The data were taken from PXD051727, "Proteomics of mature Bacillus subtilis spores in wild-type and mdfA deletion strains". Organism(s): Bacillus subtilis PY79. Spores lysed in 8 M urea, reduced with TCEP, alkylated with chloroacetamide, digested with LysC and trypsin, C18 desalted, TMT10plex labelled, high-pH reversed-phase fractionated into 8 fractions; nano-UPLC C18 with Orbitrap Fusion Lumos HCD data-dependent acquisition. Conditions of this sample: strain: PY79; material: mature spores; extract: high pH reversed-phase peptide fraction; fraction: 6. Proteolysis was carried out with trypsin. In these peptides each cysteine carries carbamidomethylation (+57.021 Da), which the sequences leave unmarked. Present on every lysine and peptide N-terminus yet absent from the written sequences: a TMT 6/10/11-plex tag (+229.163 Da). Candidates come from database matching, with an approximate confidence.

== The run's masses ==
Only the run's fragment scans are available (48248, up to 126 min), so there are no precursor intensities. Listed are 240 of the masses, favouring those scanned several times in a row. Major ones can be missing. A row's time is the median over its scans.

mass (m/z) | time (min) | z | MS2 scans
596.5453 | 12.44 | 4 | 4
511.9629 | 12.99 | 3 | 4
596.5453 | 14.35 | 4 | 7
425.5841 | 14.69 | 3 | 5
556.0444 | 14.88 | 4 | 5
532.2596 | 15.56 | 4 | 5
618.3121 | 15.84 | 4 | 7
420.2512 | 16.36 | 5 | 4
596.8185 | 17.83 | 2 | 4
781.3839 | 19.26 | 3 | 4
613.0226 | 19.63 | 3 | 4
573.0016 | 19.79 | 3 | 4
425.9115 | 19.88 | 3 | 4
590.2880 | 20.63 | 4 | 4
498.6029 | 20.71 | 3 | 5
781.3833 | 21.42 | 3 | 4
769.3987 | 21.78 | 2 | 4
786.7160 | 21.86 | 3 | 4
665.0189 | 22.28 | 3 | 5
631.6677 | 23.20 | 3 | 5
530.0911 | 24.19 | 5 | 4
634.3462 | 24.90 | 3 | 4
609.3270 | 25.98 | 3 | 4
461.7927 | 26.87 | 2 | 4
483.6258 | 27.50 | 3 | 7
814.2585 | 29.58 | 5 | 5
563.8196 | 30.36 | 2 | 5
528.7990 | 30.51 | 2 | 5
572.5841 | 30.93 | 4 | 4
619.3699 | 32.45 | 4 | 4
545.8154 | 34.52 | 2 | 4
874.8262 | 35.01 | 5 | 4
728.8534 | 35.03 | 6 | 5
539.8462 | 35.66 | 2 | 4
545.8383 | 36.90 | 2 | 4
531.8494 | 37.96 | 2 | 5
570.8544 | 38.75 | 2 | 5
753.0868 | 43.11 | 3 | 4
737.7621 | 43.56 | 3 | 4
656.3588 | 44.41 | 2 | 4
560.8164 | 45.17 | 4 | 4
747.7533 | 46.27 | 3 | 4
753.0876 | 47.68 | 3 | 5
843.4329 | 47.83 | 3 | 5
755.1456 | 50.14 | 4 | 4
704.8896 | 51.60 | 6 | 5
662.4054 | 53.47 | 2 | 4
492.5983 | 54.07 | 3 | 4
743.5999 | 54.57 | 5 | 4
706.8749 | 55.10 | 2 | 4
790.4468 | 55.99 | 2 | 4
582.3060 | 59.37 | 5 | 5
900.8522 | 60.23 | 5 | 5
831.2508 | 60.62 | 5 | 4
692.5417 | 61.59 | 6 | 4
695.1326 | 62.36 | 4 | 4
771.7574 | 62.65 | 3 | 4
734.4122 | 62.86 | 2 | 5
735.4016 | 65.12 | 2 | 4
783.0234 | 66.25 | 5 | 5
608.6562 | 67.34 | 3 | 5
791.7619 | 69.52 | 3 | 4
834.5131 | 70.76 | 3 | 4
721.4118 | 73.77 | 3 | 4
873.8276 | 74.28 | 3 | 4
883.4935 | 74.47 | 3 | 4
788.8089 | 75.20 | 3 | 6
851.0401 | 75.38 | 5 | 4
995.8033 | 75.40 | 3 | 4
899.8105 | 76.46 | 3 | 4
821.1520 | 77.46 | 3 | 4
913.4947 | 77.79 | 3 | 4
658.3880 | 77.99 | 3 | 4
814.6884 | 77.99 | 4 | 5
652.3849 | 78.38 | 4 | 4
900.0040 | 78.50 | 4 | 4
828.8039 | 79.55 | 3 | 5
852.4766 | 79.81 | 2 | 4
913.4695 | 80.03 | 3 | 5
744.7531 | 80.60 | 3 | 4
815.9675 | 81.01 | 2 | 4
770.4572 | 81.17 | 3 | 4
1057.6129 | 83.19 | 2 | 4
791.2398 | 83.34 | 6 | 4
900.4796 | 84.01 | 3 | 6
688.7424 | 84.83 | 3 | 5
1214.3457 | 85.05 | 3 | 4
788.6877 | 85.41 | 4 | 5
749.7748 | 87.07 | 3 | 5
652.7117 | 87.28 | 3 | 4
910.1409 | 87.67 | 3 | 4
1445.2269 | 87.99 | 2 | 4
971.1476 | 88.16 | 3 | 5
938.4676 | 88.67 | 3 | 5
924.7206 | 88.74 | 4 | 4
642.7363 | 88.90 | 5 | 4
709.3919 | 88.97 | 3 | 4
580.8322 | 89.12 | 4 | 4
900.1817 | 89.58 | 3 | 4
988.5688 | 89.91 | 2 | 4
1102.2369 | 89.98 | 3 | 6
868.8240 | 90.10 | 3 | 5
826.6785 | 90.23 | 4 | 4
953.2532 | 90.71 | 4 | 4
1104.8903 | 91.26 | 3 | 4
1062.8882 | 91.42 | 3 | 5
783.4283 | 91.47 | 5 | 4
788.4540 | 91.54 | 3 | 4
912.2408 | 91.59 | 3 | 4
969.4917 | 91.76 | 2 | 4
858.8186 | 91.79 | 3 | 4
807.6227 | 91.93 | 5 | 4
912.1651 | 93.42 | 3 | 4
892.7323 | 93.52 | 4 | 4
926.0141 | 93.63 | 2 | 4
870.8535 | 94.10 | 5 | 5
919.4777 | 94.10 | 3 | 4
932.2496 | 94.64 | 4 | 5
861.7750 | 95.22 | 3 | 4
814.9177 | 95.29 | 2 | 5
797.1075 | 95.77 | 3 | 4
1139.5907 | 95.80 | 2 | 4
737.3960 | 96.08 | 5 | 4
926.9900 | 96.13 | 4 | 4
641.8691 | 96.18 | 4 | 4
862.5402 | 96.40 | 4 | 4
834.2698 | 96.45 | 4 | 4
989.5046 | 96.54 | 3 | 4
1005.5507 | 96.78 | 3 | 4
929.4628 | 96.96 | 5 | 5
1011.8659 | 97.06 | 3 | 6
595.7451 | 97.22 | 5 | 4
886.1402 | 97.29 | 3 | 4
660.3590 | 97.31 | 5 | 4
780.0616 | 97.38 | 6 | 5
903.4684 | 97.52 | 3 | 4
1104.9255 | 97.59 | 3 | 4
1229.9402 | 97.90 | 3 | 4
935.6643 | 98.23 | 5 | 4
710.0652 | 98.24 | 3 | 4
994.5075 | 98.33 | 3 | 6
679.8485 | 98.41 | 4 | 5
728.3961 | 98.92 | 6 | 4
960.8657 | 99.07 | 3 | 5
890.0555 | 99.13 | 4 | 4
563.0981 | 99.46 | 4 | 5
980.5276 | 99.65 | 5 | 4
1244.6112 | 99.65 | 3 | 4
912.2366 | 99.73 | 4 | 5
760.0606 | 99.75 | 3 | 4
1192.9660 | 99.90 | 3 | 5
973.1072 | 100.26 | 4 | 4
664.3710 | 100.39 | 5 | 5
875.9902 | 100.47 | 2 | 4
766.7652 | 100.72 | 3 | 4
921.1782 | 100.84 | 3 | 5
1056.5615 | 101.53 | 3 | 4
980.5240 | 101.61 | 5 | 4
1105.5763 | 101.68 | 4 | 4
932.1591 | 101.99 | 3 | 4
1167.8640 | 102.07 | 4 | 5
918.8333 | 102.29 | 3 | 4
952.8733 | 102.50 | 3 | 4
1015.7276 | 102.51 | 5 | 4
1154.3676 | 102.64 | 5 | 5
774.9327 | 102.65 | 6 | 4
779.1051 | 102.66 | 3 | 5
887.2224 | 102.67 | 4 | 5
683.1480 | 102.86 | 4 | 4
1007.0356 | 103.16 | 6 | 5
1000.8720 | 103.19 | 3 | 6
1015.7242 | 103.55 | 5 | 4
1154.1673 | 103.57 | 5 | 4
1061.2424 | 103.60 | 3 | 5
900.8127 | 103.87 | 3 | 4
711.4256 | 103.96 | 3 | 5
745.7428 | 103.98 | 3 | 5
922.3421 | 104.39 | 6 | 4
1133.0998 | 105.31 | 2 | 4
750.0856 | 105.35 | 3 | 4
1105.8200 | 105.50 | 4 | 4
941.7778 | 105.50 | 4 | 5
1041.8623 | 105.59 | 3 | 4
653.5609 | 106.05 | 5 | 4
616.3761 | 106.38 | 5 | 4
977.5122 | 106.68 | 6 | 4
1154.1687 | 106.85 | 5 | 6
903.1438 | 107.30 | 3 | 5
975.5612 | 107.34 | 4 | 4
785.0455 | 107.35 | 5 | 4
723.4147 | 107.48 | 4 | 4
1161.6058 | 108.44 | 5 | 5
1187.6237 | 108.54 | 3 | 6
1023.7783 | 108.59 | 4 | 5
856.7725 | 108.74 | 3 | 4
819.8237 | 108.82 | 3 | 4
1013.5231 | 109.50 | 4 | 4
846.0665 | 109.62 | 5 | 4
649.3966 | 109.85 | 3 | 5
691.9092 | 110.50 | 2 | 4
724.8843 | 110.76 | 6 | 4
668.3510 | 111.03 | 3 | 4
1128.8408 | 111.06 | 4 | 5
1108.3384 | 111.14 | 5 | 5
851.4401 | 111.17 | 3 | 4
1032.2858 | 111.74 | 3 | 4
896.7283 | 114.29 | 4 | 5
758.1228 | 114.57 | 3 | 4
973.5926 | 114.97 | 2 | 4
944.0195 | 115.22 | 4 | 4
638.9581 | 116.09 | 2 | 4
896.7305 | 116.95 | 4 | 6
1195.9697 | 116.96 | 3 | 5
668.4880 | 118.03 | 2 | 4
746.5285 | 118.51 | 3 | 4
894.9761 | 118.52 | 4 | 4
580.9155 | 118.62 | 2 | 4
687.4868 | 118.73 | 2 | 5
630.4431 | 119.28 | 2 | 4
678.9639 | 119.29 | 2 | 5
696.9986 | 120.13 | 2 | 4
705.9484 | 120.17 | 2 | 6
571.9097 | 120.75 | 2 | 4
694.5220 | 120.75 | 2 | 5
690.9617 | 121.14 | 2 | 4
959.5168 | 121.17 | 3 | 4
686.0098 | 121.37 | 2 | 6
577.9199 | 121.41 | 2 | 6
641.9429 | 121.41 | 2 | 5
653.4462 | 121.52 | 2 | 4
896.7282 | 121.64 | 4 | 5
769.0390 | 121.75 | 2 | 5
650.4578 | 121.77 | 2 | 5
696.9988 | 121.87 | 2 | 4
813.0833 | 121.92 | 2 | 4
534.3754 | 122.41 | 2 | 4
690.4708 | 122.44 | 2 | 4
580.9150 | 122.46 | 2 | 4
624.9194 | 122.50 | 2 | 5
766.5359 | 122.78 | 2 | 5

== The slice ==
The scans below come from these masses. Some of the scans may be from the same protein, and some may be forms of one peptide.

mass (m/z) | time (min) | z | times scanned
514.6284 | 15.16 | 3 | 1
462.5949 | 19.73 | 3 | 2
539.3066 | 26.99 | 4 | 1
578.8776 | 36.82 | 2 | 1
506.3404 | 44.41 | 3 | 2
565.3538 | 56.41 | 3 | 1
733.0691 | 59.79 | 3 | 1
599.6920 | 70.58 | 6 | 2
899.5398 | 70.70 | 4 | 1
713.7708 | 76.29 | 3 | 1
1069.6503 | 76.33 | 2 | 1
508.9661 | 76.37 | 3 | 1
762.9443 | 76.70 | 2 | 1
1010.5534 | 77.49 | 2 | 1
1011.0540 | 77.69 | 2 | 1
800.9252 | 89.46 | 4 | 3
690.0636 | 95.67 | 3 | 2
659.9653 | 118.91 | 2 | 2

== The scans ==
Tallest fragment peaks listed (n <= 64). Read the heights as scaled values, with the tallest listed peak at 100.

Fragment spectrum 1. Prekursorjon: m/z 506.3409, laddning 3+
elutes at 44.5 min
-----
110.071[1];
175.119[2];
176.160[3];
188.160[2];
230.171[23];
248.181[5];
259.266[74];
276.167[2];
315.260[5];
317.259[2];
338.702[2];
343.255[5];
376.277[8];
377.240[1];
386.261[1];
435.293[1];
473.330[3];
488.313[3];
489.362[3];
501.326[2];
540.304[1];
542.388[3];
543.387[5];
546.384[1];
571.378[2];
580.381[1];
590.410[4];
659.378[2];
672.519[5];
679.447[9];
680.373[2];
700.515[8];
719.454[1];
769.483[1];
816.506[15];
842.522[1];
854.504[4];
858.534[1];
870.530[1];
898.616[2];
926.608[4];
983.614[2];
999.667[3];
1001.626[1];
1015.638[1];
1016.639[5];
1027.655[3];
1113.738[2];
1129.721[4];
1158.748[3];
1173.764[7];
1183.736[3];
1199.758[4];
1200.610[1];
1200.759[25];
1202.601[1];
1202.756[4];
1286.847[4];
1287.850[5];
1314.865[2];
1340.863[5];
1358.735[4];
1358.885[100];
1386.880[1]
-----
Hits:
#1 IKPETLK with an M+1 precursor (secure, 99%)
Ion assignments:
  376.277 y1
  489.362 y2
  590.410 y3
  719.454 y4
  816.506 y5
  1173.764 y6
  343.255 b1
  700.515 b2
  926.608 b4
  1027.655 b5
  315.260 a1
  672.519 a2
  898.616 a4
  999.667 a5
  230.171 tag ion

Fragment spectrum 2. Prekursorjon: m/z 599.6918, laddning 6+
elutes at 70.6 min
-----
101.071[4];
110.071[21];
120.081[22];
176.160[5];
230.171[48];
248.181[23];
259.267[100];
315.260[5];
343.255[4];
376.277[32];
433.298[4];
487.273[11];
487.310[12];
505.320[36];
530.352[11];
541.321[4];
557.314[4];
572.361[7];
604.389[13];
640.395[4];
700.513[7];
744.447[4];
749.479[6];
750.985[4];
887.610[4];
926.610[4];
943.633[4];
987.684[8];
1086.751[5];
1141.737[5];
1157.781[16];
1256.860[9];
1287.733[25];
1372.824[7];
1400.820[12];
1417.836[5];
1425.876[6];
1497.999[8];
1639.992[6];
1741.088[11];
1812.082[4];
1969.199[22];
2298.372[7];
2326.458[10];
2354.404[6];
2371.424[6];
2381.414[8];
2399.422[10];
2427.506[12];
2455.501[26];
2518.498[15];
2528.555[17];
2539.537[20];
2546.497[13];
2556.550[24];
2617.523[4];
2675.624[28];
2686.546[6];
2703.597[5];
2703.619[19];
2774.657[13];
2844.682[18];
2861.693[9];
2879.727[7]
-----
Hits:
#1 IKPETLKENLDKETFASQVEK (secure, 99%)
Ion assignments:
  376.277 y1
  505.320 y2
  604.389 y3
  343.255 b1
  700.513 b2
  926.610 b4
  1497.999 b7
  1741.088 b9
  1969.199 b11
  2326.458 b12
  2455.501 b13
  2556.550 b14
  2703.619 b15
  2774.657 b16
  2861.693 b17
  487.310 y2-H2O
  2539.537 b14-NH3
  2844.682 b17-NH3
  315.260 a1
  2427.506 a13
  2528.555 a14
  2675.624 a15
  101.071 Imm-Q
  120.081 Imm-F
  230.171 tag ion

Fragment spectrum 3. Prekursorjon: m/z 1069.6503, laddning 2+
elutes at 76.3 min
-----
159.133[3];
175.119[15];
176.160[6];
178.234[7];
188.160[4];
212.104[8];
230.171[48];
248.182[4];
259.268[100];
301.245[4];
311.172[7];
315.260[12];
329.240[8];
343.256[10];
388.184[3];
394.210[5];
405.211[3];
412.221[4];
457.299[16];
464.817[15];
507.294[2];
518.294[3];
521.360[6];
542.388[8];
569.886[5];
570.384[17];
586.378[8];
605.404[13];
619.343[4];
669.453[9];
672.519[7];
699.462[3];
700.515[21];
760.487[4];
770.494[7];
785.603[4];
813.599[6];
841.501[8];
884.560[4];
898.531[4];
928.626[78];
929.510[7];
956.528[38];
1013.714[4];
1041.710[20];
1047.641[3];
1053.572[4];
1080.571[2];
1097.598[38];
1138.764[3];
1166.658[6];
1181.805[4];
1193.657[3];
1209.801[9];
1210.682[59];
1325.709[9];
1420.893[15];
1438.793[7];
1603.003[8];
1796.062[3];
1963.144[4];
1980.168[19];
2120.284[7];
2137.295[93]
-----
Hits:
#1 IKIDIPAPNVTITER (secure, 99%)
Ion assignments:
  175.119 y1
  405.211 y3
  518.294 y4
  619.343 y5
  929.510 y8
  1097.598 y10
  1210.682 y11
  1325.709 y12
  1438.793 y13
  1796.062 y14
  898.531 y14^2
  343.256 b1
  700.515 b2
  813.599 b3
  928.626 b4
  1041.710 b5
  1138.764 b6
  1209.801 b7
  605.404 b7^2
  1420.893 b9
  760.487 b10^2
  388.184 y3-NH3
  1080.571 y10-NH3
  1193.657 y11-NH3
  1603.003 b11-H2O
  315.260 a1
  672.519 a2
  785.603 a3
  1013.714 a5
  1181.805 a7
  212.104 PN internal
  311.172 PNV internal
  412.221 PNVT internal
  586.378 KID internal
  699.462 KIDI internal
  230.171 tag ion

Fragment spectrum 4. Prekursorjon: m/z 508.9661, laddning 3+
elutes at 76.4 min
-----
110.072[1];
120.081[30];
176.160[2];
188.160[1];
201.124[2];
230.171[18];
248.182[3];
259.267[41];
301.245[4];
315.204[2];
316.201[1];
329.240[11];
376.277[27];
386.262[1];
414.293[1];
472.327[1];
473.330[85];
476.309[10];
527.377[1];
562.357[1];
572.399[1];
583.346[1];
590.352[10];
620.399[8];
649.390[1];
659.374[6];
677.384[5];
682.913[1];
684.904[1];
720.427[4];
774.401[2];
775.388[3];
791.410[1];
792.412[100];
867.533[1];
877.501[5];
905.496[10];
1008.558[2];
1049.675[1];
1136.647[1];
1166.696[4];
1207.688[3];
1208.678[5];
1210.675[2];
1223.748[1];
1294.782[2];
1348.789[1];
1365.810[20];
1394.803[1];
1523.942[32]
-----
Hits:
#1 VFNSDIFPK (secure, 99%)
Ion assignments:
  376.277 y1
  473.330 y2
  620.399 y3
  329.240 b1
  476.309 b2
  590.352 b3
  677.384 b4
  792.412 b5
  905.496 b6
  659.374 b4-H2O
  774.401 b5-H2O
  775.388 b5-NH3
  301.245 a1
  562.357 a3
  649.390 a4
  877.501 a6
  120.081 Imm-F
  230.171 tag ion

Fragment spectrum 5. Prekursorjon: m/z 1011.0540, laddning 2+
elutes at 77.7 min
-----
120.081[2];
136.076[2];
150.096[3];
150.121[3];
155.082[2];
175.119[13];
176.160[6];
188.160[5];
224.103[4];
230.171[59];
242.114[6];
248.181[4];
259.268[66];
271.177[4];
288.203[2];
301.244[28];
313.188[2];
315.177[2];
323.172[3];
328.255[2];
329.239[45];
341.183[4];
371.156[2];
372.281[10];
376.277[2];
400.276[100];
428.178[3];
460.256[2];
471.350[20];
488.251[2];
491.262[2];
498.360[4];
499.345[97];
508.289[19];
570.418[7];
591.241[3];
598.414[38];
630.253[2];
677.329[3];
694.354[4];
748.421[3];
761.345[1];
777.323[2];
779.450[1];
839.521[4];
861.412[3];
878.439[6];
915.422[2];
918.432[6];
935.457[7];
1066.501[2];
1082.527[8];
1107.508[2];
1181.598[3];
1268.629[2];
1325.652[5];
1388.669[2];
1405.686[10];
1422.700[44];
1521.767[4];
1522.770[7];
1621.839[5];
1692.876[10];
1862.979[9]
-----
Hits:
#1 VAVVPGSVFGPSGEGYIR with an M+1 precursor (secure, 99%)
Ion assignments:
  175.119 y1
  288.203 y2
  508.289 y4
  694.354 y6
  878.439 y8
  935.457 y9
  1082.527 y10
  1181.598 y11
  1268.629 y12
  1325.652 y13
  1422.700 y14
  1521.767 y15
  329.239 b1
  400.276 b2
  499.345 b3
  598.414 b4
  839.521 b7
  271.177 y2-NH3
  491.262 y4-NH3
  677.329 y6-NH3
  861.412 y8-NH3
  918.432 y9-NH3
  1405.686 y14-NH3
  301.244 a1
  372.281 a2
  471.350 a3
  570.418 a4
  155.082 PG internal
  224.103 PGS-H2O internal
  242.114 PGS internal
  341.183 VPGS internal
  371.156 PSGE internal
  428.178 PSGEG internal
  488.251 PGSVF internal
  591.241 PSGEGY internal
  120.081 Imm-F
  136.076 Imm-Y
  230.171 tag ion
  1522.770 y15 isotope

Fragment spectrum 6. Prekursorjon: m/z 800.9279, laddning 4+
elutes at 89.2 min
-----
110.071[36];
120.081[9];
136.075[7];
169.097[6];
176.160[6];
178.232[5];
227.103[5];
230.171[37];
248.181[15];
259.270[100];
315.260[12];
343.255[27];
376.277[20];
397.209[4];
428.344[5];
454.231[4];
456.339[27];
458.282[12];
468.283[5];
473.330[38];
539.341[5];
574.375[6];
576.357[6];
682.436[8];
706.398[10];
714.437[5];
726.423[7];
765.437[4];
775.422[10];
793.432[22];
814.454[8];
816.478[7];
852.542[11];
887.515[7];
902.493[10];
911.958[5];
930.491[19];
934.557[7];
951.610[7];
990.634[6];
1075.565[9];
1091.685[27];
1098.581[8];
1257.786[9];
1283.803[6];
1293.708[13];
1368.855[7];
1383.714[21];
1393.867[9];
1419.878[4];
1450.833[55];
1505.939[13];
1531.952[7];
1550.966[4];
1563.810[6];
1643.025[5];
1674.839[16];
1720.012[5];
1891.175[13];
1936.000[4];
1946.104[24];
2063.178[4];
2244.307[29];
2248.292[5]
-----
Hits:
#1 LDFTSHPALGDYQFLHEIAGNATPK (secure, 99%)
Ion assignments:
  376.277 y1
  473.330 y2
  574.375 y3
  816.478 y6
  887.515 y7
  343.255 b1
  458.282 b2
  706.398 b4
  793.432 b5
  930.491 b6
  1098.581 b8
  1383.714 b11
  1674.839 b13
  775.422 b5-H2O
  315.260 a1
  765.437 a5
  902.493 a6
  454.231 PALGD internal
  110.071 Imm-H
  120.081 Imm-F
  136.075 Imm-Y
  230.171 tag ion

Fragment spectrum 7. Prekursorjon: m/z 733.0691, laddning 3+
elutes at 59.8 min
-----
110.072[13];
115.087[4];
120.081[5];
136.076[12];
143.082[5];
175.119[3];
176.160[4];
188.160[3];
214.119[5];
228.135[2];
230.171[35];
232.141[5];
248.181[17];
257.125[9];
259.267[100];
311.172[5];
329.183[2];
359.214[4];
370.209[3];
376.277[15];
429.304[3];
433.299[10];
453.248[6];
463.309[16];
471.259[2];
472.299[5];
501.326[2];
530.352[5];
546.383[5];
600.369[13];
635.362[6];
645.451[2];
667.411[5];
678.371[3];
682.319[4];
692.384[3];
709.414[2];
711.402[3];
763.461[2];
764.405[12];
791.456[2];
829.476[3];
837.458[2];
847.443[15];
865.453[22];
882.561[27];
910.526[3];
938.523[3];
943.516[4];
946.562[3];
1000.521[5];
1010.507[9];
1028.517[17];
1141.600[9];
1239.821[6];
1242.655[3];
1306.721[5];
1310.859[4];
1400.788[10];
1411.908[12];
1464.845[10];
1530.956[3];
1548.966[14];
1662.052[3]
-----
Hits:
#1 EIYETYIINTQHSK (secure, 99%)
Ion assignments:
  376.277 y1
  463.309 y2
  600.369 y3
  829.476 y5
  943.516 y6
  359.214 b1
  472.299 b2
  635.362 b3
  764.405 b4
  865.453 b5
  1028.517 b6
  1141.600 b7
  711.402 y4-NH3
  847.443 b5-H2O
  1010.507 b6-H2O
  837.458 a5
  1000.521 a6
  311.172 INT-H2O internal
  329.183 INT internal
  110.072 Imm-H
  136.076 Imm-Y
  230.171 tag ion

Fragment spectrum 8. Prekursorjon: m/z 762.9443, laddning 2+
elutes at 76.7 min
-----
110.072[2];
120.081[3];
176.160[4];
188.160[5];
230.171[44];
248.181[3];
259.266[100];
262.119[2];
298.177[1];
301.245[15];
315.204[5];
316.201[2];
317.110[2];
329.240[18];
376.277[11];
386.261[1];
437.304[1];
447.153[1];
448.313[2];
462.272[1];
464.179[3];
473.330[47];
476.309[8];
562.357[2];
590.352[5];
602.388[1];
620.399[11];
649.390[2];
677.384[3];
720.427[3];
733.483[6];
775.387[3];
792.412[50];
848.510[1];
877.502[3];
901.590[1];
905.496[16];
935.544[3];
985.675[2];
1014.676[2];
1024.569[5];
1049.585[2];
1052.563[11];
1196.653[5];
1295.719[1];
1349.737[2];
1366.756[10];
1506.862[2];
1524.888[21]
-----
Same neutral mass as scan 4, in a different charge state and at about the same time. Shared peaks include that scan's b2, b3, b4, b5, b6, y1, y2 and y3.
Hits:
#1 VFNSDIFPK (secure, 99%)
Ion assignments:
  376.277 y1
  473.330 y2
  620.399 y3
  733.483 y4
  848.510 y5
  935.544 y6
  1049.585 y7
  1196.653 y8
  329.240 b1
  476.309 b2
  590.352 b3
  677.384 b4
  792.412 b5
  905.496 b6
  1052.563 b7
  602.388 y3-H2O
  775.387 b5-NH3
  301.245 a1
  448.313 a2
  562.357 a3
  649.390 a4
  877.502 a6
  1024.569 a7
  1524.888 prec
  262.119 FN internal
  317.110 NSD internal
  464.179 FNSD internal
  120.081 Imm-F
  230.171 tag ion

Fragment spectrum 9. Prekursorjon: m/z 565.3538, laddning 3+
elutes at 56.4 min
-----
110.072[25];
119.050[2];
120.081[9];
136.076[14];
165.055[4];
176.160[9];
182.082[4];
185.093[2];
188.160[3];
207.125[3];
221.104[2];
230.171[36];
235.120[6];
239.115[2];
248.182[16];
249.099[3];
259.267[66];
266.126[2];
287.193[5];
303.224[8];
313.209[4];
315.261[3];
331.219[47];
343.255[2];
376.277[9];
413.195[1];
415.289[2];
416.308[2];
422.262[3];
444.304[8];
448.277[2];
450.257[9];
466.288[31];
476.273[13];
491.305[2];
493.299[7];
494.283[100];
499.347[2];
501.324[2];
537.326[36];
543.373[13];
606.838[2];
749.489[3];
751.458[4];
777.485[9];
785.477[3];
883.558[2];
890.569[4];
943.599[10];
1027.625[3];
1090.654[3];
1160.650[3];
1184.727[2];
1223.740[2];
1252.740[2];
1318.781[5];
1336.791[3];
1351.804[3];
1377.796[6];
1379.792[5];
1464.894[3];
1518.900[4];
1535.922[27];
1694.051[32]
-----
Hits:
#1 IQKDFIDK (probable, 90%)
Ion assignments:
  376.277 y1
  491.305 y2
  751.458 y4
  1223.740 y6
  1351.804 y7
  343.255 b1
  943.599 b4
  1318.781 b7
  537.326 b5-NH3^2
  315.261 a1
  1694.051 prec
  120.081 Imm-F
  230.171 tag ion

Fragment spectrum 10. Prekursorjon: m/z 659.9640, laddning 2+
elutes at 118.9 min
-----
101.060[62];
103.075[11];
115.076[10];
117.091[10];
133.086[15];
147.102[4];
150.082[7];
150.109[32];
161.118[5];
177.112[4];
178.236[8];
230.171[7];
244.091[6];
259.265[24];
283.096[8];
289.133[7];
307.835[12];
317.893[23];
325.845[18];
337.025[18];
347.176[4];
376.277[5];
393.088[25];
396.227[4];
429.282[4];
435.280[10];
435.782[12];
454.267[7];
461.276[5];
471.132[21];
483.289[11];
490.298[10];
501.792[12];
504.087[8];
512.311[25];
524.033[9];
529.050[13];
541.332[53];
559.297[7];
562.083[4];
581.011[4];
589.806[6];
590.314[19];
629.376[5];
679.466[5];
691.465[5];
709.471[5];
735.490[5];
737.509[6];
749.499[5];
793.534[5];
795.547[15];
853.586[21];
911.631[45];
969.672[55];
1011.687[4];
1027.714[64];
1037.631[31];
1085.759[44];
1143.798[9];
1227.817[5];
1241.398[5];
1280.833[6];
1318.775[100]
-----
Hits: not identified

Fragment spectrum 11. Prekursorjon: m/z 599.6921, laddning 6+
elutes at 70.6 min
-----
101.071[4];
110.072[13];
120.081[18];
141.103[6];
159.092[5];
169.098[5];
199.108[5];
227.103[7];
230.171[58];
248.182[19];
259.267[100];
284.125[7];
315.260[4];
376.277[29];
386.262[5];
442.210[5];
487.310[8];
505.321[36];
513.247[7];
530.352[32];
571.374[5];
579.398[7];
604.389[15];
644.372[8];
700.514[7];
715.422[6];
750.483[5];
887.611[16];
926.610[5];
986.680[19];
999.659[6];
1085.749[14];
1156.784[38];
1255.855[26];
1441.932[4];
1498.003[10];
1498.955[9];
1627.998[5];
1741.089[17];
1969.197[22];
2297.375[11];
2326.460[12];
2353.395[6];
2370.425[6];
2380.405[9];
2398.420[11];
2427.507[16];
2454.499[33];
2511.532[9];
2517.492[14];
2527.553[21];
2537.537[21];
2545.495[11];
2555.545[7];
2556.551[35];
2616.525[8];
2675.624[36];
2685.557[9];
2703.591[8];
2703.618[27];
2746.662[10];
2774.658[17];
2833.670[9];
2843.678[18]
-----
The same precursor as scan 2 and at about the same time. The peaks in common include that scan's b11, b12, b14, b15, b16, y1, y2 and y3.
Hits:
#1 IKPETLKENLDKETFASQVEK (secure, 99%)
Ion assignments:
  376.277 y1
  505.321 y2
  604.389 y3
  700.514 b2
  926.610 b4
  1498.003 b7
  1741.089 b9
  1969.197 b11
  2326.460 b12
  2556.551 b14
  2703.618 b15
  2774.658 b16
  487.310 y2-H2O
  715.422 y4-NH3
  2843.678 b17-H2O
  315.260 a1
  2675.624 a15
  2746.662 a16
  101.071 Imm-Q
  120.081 Imm-F
  230.171 tag ion

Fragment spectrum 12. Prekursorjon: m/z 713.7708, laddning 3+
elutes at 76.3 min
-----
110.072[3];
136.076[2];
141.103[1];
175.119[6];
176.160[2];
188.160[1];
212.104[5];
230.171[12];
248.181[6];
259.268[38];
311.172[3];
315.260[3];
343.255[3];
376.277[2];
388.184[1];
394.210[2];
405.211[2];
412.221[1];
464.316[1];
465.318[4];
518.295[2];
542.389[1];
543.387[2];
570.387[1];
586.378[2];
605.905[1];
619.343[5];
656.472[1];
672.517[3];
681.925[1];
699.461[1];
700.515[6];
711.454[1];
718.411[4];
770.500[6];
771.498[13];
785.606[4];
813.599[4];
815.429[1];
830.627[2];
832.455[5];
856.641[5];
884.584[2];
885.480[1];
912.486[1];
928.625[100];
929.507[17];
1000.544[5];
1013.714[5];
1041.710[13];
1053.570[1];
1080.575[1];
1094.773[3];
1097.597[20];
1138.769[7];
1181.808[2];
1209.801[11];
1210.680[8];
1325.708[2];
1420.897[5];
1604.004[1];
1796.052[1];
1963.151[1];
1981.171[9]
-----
Hits:
#1 IKIDIPAPNVTITER with an M+1 precursor (secure, 99%)
Ion assignments:
  175.119 y1
  405.211 y3
  518.295 y4
  619.343 y5
  718.411 y6
  832.455 y7
  929.507 y8
  1000.544 y9
  1097.597 y10
  1210.680 y11
  1325.708 y12
  1796.052 y14
  343.255 b1
  700.515 b2
  813.599 b3
  928.625 b4
  1041.710 b5
  1138.769 b6
  1209.801 b7
  1420.897 b9
  388.184 y3-NH3
  815.429 y7-NH3
  912.486 y8-NH3
  1080.575 y10-NH3
  315.260 a1
  672.517 a2
  785.606 a3
  1013.714 a5
  1181.808 a7
  212.104 PN internal
  311.172 PNV internal
  412.221 PNVT internal
  586.378 KID internal
  699.461 KIDI internal
  230.171 tag ion

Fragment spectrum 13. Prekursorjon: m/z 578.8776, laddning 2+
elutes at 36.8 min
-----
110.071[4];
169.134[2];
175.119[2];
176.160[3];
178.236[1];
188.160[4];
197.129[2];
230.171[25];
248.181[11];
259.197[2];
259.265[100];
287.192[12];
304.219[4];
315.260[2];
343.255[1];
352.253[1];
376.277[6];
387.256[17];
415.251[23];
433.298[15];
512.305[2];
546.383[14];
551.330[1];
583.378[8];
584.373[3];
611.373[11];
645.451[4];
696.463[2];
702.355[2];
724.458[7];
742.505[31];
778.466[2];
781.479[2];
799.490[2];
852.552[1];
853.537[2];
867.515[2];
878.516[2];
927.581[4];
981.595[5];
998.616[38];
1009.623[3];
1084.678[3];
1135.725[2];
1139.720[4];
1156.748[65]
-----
Hits:
#1 GQPVLGK (secure, 99%)
Ion assignments:
  376.277 y1
  433.298 y2
  546.383 y3
  645.451 y4
  742.505 y5
  287.192 b1
  415.251 b2
  512.305 b3
  611.373 b4
  724.458 b5
  781.479 b6
  853.537 y6-NH3
  259.197 a1
  387.256 a2
  583.378 a4
  696.463 a5
  1156.748 prec
  230.171 tag ion

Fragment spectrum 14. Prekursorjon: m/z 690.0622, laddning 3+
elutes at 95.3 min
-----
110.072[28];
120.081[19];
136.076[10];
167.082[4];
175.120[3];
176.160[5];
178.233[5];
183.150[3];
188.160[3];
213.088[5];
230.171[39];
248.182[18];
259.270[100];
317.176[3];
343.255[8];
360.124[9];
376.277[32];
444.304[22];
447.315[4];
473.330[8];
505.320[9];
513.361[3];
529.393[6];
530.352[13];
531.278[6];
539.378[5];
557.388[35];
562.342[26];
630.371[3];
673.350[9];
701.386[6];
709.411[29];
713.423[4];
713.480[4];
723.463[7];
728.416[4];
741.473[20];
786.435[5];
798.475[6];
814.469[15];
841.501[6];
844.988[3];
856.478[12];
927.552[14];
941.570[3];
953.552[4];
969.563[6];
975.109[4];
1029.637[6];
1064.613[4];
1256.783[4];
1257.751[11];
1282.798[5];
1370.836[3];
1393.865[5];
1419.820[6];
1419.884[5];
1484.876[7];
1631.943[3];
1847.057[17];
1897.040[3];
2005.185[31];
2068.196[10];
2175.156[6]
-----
Hits:
#1 LTIPSPNM[Oxidation]LFFGEK (probable, 90%)
Ion assignments:
  376.277 y1
  505.320 y2
  562.342 y3
  709.411 y4
  856.478 y5
  969.563 y6
  343.255 b1
  444.304 b2
  557.388 b3
  741.473 b5
  539.378 b3-H2O
  723.463 b5-H2O
  529.393 a3
  713.480 a5
  120.081 Imm-F
  230.171 tag ion

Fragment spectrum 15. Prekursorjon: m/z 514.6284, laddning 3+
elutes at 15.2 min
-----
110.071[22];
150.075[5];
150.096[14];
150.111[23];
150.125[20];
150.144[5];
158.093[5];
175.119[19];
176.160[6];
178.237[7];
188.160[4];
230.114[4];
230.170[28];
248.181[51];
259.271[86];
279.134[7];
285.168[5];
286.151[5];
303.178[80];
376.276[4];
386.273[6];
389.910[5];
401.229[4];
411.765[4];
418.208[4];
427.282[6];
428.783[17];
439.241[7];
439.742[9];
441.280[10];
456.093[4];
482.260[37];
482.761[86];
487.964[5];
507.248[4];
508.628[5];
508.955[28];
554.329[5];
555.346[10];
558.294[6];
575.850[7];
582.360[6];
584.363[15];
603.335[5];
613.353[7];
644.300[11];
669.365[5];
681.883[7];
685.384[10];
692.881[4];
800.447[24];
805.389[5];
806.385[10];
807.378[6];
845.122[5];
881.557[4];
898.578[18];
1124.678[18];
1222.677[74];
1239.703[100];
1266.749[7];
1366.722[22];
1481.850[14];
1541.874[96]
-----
Hits:
#1 RSVIGRPEDQR (secure, 98%)
Ion assignments:
  175.119 y1
  303.178 y2
  418.208 y3
  644.300 y5
  386.273 b1
  898.578 b6
  1124.678 b8
  1239.703 b9
  158.093 y1-NH3
  285.168 y2-H2O
  286.151 y2-NH3
  555.346 b3-NH3
  881.557 b6-NH3
  441.280 b6-NH3^2
  554.329 b8-NH3^2
  1222.677 b9-NH3
  508.628 prec-H2O^3
  508.955 prec-NH3^3
  1541.874 prec
  230.170 tag ion

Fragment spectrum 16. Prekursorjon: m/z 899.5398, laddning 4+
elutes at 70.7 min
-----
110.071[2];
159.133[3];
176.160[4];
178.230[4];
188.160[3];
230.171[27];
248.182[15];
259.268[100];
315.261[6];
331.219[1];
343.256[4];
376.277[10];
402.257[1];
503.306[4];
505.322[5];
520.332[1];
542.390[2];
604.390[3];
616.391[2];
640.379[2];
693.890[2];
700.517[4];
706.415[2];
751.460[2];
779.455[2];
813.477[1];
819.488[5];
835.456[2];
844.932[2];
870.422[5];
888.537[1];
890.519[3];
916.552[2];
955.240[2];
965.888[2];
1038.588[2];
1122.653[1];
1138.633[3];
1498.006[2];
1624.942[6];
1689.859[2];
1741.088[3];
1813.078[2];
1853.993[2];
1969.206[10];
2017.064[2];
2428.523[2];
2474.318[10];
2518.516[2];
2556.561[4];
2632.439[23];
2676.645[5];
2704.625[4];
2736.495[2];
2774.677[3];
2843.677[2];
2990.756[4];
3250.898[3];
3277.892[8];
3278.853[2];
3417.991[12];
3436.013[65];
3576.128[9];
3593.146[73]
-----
Hits:
#1 IKPETLKENLDKETFASQVEK with an M+2 precursor (probable, 90%)
Ion assignments:
  376.277 y1
  505.322 y2
  604.390 y3
  819.488 y5
  890.519 y6
  1138.633 y8
  1624.942 y10
  3250.898 y20
  813.477 y20^4
  343.256 b1
  700.517 b2
  1498.006 b7
  1741.088 b9
  1969.206 b11
  2556.561 b14
  2774.677 b16
  2843.677 b17-H2O
  315.261 a1
  3593.146 prec
  230.171 tag ion

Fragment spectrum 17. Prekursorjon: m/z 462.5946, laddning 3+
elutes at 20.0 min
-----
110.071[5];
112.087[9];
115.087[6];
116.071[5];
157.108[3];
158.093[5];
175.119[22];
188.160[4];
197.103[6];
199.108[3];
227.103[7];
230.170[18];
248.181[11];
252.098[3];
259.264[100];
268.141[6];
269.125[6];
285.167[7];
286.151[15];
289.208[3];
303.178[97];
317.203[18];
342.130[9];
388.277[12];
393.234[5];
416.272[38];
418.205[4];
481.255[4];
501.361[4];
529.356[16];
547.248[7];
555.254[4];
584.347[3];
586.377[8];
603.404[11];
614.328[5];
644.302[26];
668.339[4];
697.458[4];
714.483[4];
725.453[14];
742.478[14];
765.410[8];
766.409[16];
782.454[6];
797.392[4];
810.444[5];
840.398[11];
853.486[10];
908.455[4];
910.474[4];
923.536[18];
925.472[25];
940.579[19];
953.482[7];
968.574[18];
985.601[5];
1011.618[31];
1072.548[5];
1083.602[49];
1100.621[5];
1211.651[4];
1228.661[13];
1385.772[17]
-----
Relative to scan 15, this peptide measures about 156.10 Da lighter. The peaks in common include that scan's y1, y2, y3 and y5. Moved by the same mass: that scan's b6 to 742.478 (b5 here), b8 to 968.574 (b7 here), b9 to 1083.602 (b8 here).
Hits:
#1 SVIGRPEDQR (secure, 99%)
Ion assignments:
  175.119 y1
  303.178 y2
  418.205 y3
  547.248 y4
  644.302 y5
  317.203 b1
  416.272 b2
  529.356 b3
  586.377 b4
  742.478 b5
  968.574 b7
  1083.602 b8
  1211.651 b9
  157.108 y1-H2O
  158.093 y1-NH3
  285.167 y2-H2O
  286.151 y2-NH3
  840.398 y7-NH3
  953.482 y8-NH3
  725.453 b5-NH3
  289.208 a1
  388.277 a2
  501.361 a3
  714.483 a5
  940.579 a7
  1385.772 prec
  199.108 PE-CO internal
  227.103 PE internal
  342.130 PED internal
  112.087 Imm-R-NH3
  230.170 tag ion

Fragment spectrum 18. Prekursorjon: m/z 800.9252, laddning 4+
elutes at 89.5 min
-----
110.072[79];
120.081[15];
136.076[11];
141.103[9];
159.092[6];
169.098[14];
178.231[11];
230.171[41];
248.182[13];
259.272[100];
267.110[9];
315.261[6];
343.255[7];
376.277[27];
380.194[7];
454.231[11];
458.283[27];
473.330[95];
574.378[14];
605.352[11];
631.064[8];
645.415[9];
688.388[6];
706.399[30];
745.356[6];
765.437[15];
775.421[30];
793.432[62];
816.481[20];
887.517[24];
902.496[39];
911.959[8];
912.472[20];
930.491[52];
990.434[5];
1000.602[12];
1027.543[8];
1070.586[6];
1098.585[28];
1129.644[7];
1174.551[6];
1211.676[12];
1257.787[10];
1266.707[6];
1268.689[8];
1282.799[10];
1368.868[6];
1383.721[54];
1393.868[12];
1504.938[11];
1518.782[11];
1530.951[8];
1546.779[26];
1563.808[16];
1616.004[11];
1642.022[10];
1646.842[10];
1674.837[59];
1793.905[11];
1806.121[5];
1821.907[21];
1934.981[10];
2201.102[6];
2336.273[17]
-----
Same precursor as scan 6 and at about the same time. Shared peaks include scan 6's b8, b11, b13, y1, y2, y3, y6 and y7.
Hits:
#1 LDFTSHPALGDYQFLHEIAGNATPK (secure, 99%)
Ion assignments:
  376.277 y1
  473.330 y2
  574.378 y3
  645.415 y4
  816.481 y6
  887.517 y7
  1000.602 y8
  1129.644 y9
  1266.707 y10
  343.255 b1
  458.283 b2
  605.352 b3
  706.399 b4
  793.432 b5
  930.491 b6
  1027.543 b7
  1098.585 b8
  1211.676 b9
  1268.689 b10
  1383.721 b11
  1546.779 b12
  1674.837 b13
  1821.907 b14
  1934.981 b15
  2201.102 b17
  688.388 b4-H2O
  775.421 b5-H2O
  315.261 a1
  765.437 a5
  902.496 a6
  1070.586 a8
  1518.782 a12
  1646.842 a13
  1793.905 a14
  141.103 PA-CO internal
  169.098 PA internal
  267.110 HE internal
  380.194 LHE internal
  454.231 PALGD internal
  110.072 Imm-H
  120.081 Imm-F
  136.076 Imm-Y
  230.171 tag ion

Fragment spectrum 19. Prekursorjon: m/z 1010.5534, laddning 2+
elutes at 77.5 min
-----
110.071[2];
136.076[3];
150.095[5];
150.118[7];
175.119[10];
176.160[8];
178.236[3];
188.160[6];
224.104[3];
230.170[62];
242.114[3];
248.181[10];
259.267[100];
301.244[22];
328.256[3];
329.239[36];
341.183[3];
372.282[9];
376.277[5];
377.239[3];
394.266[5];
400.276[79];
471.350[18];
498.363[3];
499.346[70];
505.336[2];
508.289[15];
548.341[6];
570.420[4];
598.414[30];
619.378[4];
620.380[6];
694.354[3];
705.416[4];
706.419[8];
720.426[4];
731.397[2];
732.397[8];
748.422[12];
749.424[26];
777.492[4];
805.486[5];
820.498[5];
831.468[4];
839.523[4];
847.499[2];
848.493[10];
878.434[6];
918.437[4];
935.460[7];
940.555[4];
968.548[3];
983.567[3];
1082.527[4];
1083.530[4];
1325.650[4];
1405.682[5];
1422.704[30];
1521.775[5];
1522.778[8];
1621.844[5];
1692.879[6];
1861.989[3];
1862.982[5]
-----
Hits:
#1 VAVVPGSVFGPSGEGYIR (secure, 99%)
Ion assignments:
  175.119 y1
  508.289 y4
  694.354 y6
  878.434 y8
  935.460 y9
  1082.527 y10
  1325.650 y13
  1422.704 y14
  1521.775 y15
  329.239 b1
  400.276 b2
  499.346 b3
  598.414 b4
  839.523 b7
  918.437 y9-NH3
  1405.682 y14-NH3
  301.244 a1
  372.282 a2
  471.350 a3
  570.420 a4
  224.104 PGS-H2O internal
  242.114 PGS internal
  341.183 VPGS internal
  136.076 Imm-Y
  230.170 tag ion
  1083.530 y10 isotope
  1522.778 y15 isotope

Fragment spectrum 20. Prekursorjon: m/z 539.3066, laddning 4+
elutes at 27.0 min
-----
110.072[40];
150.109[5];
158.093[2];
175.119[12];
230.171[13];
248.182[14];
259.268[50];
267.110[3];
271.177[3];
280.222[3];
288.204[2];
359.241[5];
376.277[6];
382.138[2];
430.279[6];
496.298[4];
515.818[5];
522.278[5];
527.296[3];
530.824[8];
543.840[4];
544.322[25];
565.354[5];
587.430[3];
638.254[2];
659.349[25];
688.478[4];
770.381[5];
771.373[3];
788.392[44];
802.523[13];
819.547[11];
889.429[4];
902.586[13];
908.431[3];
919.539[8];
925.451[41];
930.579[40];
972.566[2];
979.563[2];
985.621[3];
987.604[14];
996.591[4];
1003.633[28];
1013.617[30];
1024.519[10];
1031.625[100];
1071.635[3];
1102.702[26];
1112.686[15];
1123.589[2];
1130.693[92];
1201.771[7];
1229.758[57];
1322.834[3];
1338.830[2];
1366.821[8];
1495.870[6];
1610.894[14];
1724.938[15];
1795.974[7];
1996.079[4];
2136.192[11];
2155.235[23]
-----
Hits:
#1 KTNQTVVHEDNAAIR (secure, 99%)
Ion assignments:
  175.119 y1
  288.204 y2
  359.241 y3
  430.279 y4
  544.322 y5
  659.349 y6
  788.392 y7
  925.451 y8
  1024.519 y9
  1123.589 y10
  587.430 b1
  688.478 b2
  802.523 b3
  930.579 b4
  1031.625 b5
  1130.693 b6
  1229.758 b7
  1366.821 b8
  1495.870 b9
  1610.894 b10
  1724.938 b11
  1795.974 b12
  158.093 y1-NH3
  271.177 y2-NH3
  527.296 y5-NH3
  770.381 y7-H2O
  771.373 y7-NH3
  908.431 y8-NH3
  1013.617 b5-H2O
  1112.686 b6-H2O
  902.586 a4
  1003.633 a5
  1102.702 a6
  1201.771 a7
  1338.830 a8
  267.110 HE internal
  382.138 HED internal
  110.072 Imm-H
  230.171 tag ion

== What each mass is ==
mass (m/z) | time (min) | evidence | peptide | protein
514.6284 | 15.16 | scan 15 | RSVIGRPEDQR | rpmD
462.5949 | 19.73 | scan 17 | SVIGRPEDQR | rpmD
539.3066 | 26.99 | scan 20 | KTNQTVVHEDNAAIR | rpmD
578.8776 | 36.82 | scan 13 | GQPVLGK | bdbD
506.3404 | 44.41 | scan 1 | IKPETLK with an M+1 precursor | bdbD
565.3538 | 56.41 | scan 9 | IQKDFIDK | bdbD
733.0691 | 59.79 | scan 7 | EIYETYIINTQHSK | yurQ
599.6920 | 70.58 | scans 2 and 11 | IKPETLKENLDKETFASQVEK | bdbD
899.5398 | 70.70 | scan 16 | IKPETLKENLDKETFASQVEK with an M+2 precursor | bdbD
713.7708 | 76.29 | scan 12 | IKIDIPAPNVTITER with an M+1 precursor | yurQ
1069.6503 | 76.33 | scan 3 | IKIDIPAPNVTITER | yurQ
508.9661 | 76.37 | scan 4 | VFNSDIFPK | bdbD
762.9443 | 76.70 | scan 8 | VFNSDIFPK | bdbD
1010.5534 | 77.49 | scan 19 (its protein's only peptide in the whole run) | VAVVPGSVFGPSGEGYIR | yugH (rests on one peptide)
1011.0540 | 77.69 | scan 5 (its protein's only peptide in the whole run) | VAVVPGSVFGPSGEGYIR with an M+1 precursor | yugH (rests on one peptide)
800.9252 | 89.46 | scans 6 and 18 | LDFTSHPALGDYQFLHEIAGNATPK | yxjH
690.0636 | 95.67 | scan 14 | LTIPSPNM[Oxidation]LFFGEK | yxjH
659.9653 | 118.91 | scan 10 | unknown | -

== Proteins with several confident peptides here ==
- Scans 1, 2, 4, 8, 9, 11, 13 and 16: 5 peptides of Disulfide bond formation protein D (bdbD, O32218). These scans cover residues 48-54, 74-90 and 159-179 of its 222 residues.
- Scans 3, 7 and 12: 2 peptides of Uncharacterized protein YurQ (yurQ, O32158). These scans cover residues 2-16 and 102-115 of its 124 residues.
- Scans 6, 14 and 18: 2 peptides of Uncharacterized protein YxjH (yxjH, P42319). These scans cover residues 122-160 of its 377 residues.
- Scans 15, 17 and 20: 3 peptides of Large ribosomal subunit protein uL30 (rpmD, P19947). These scans cover residues 10-20 and 30-44 of its 59 residues.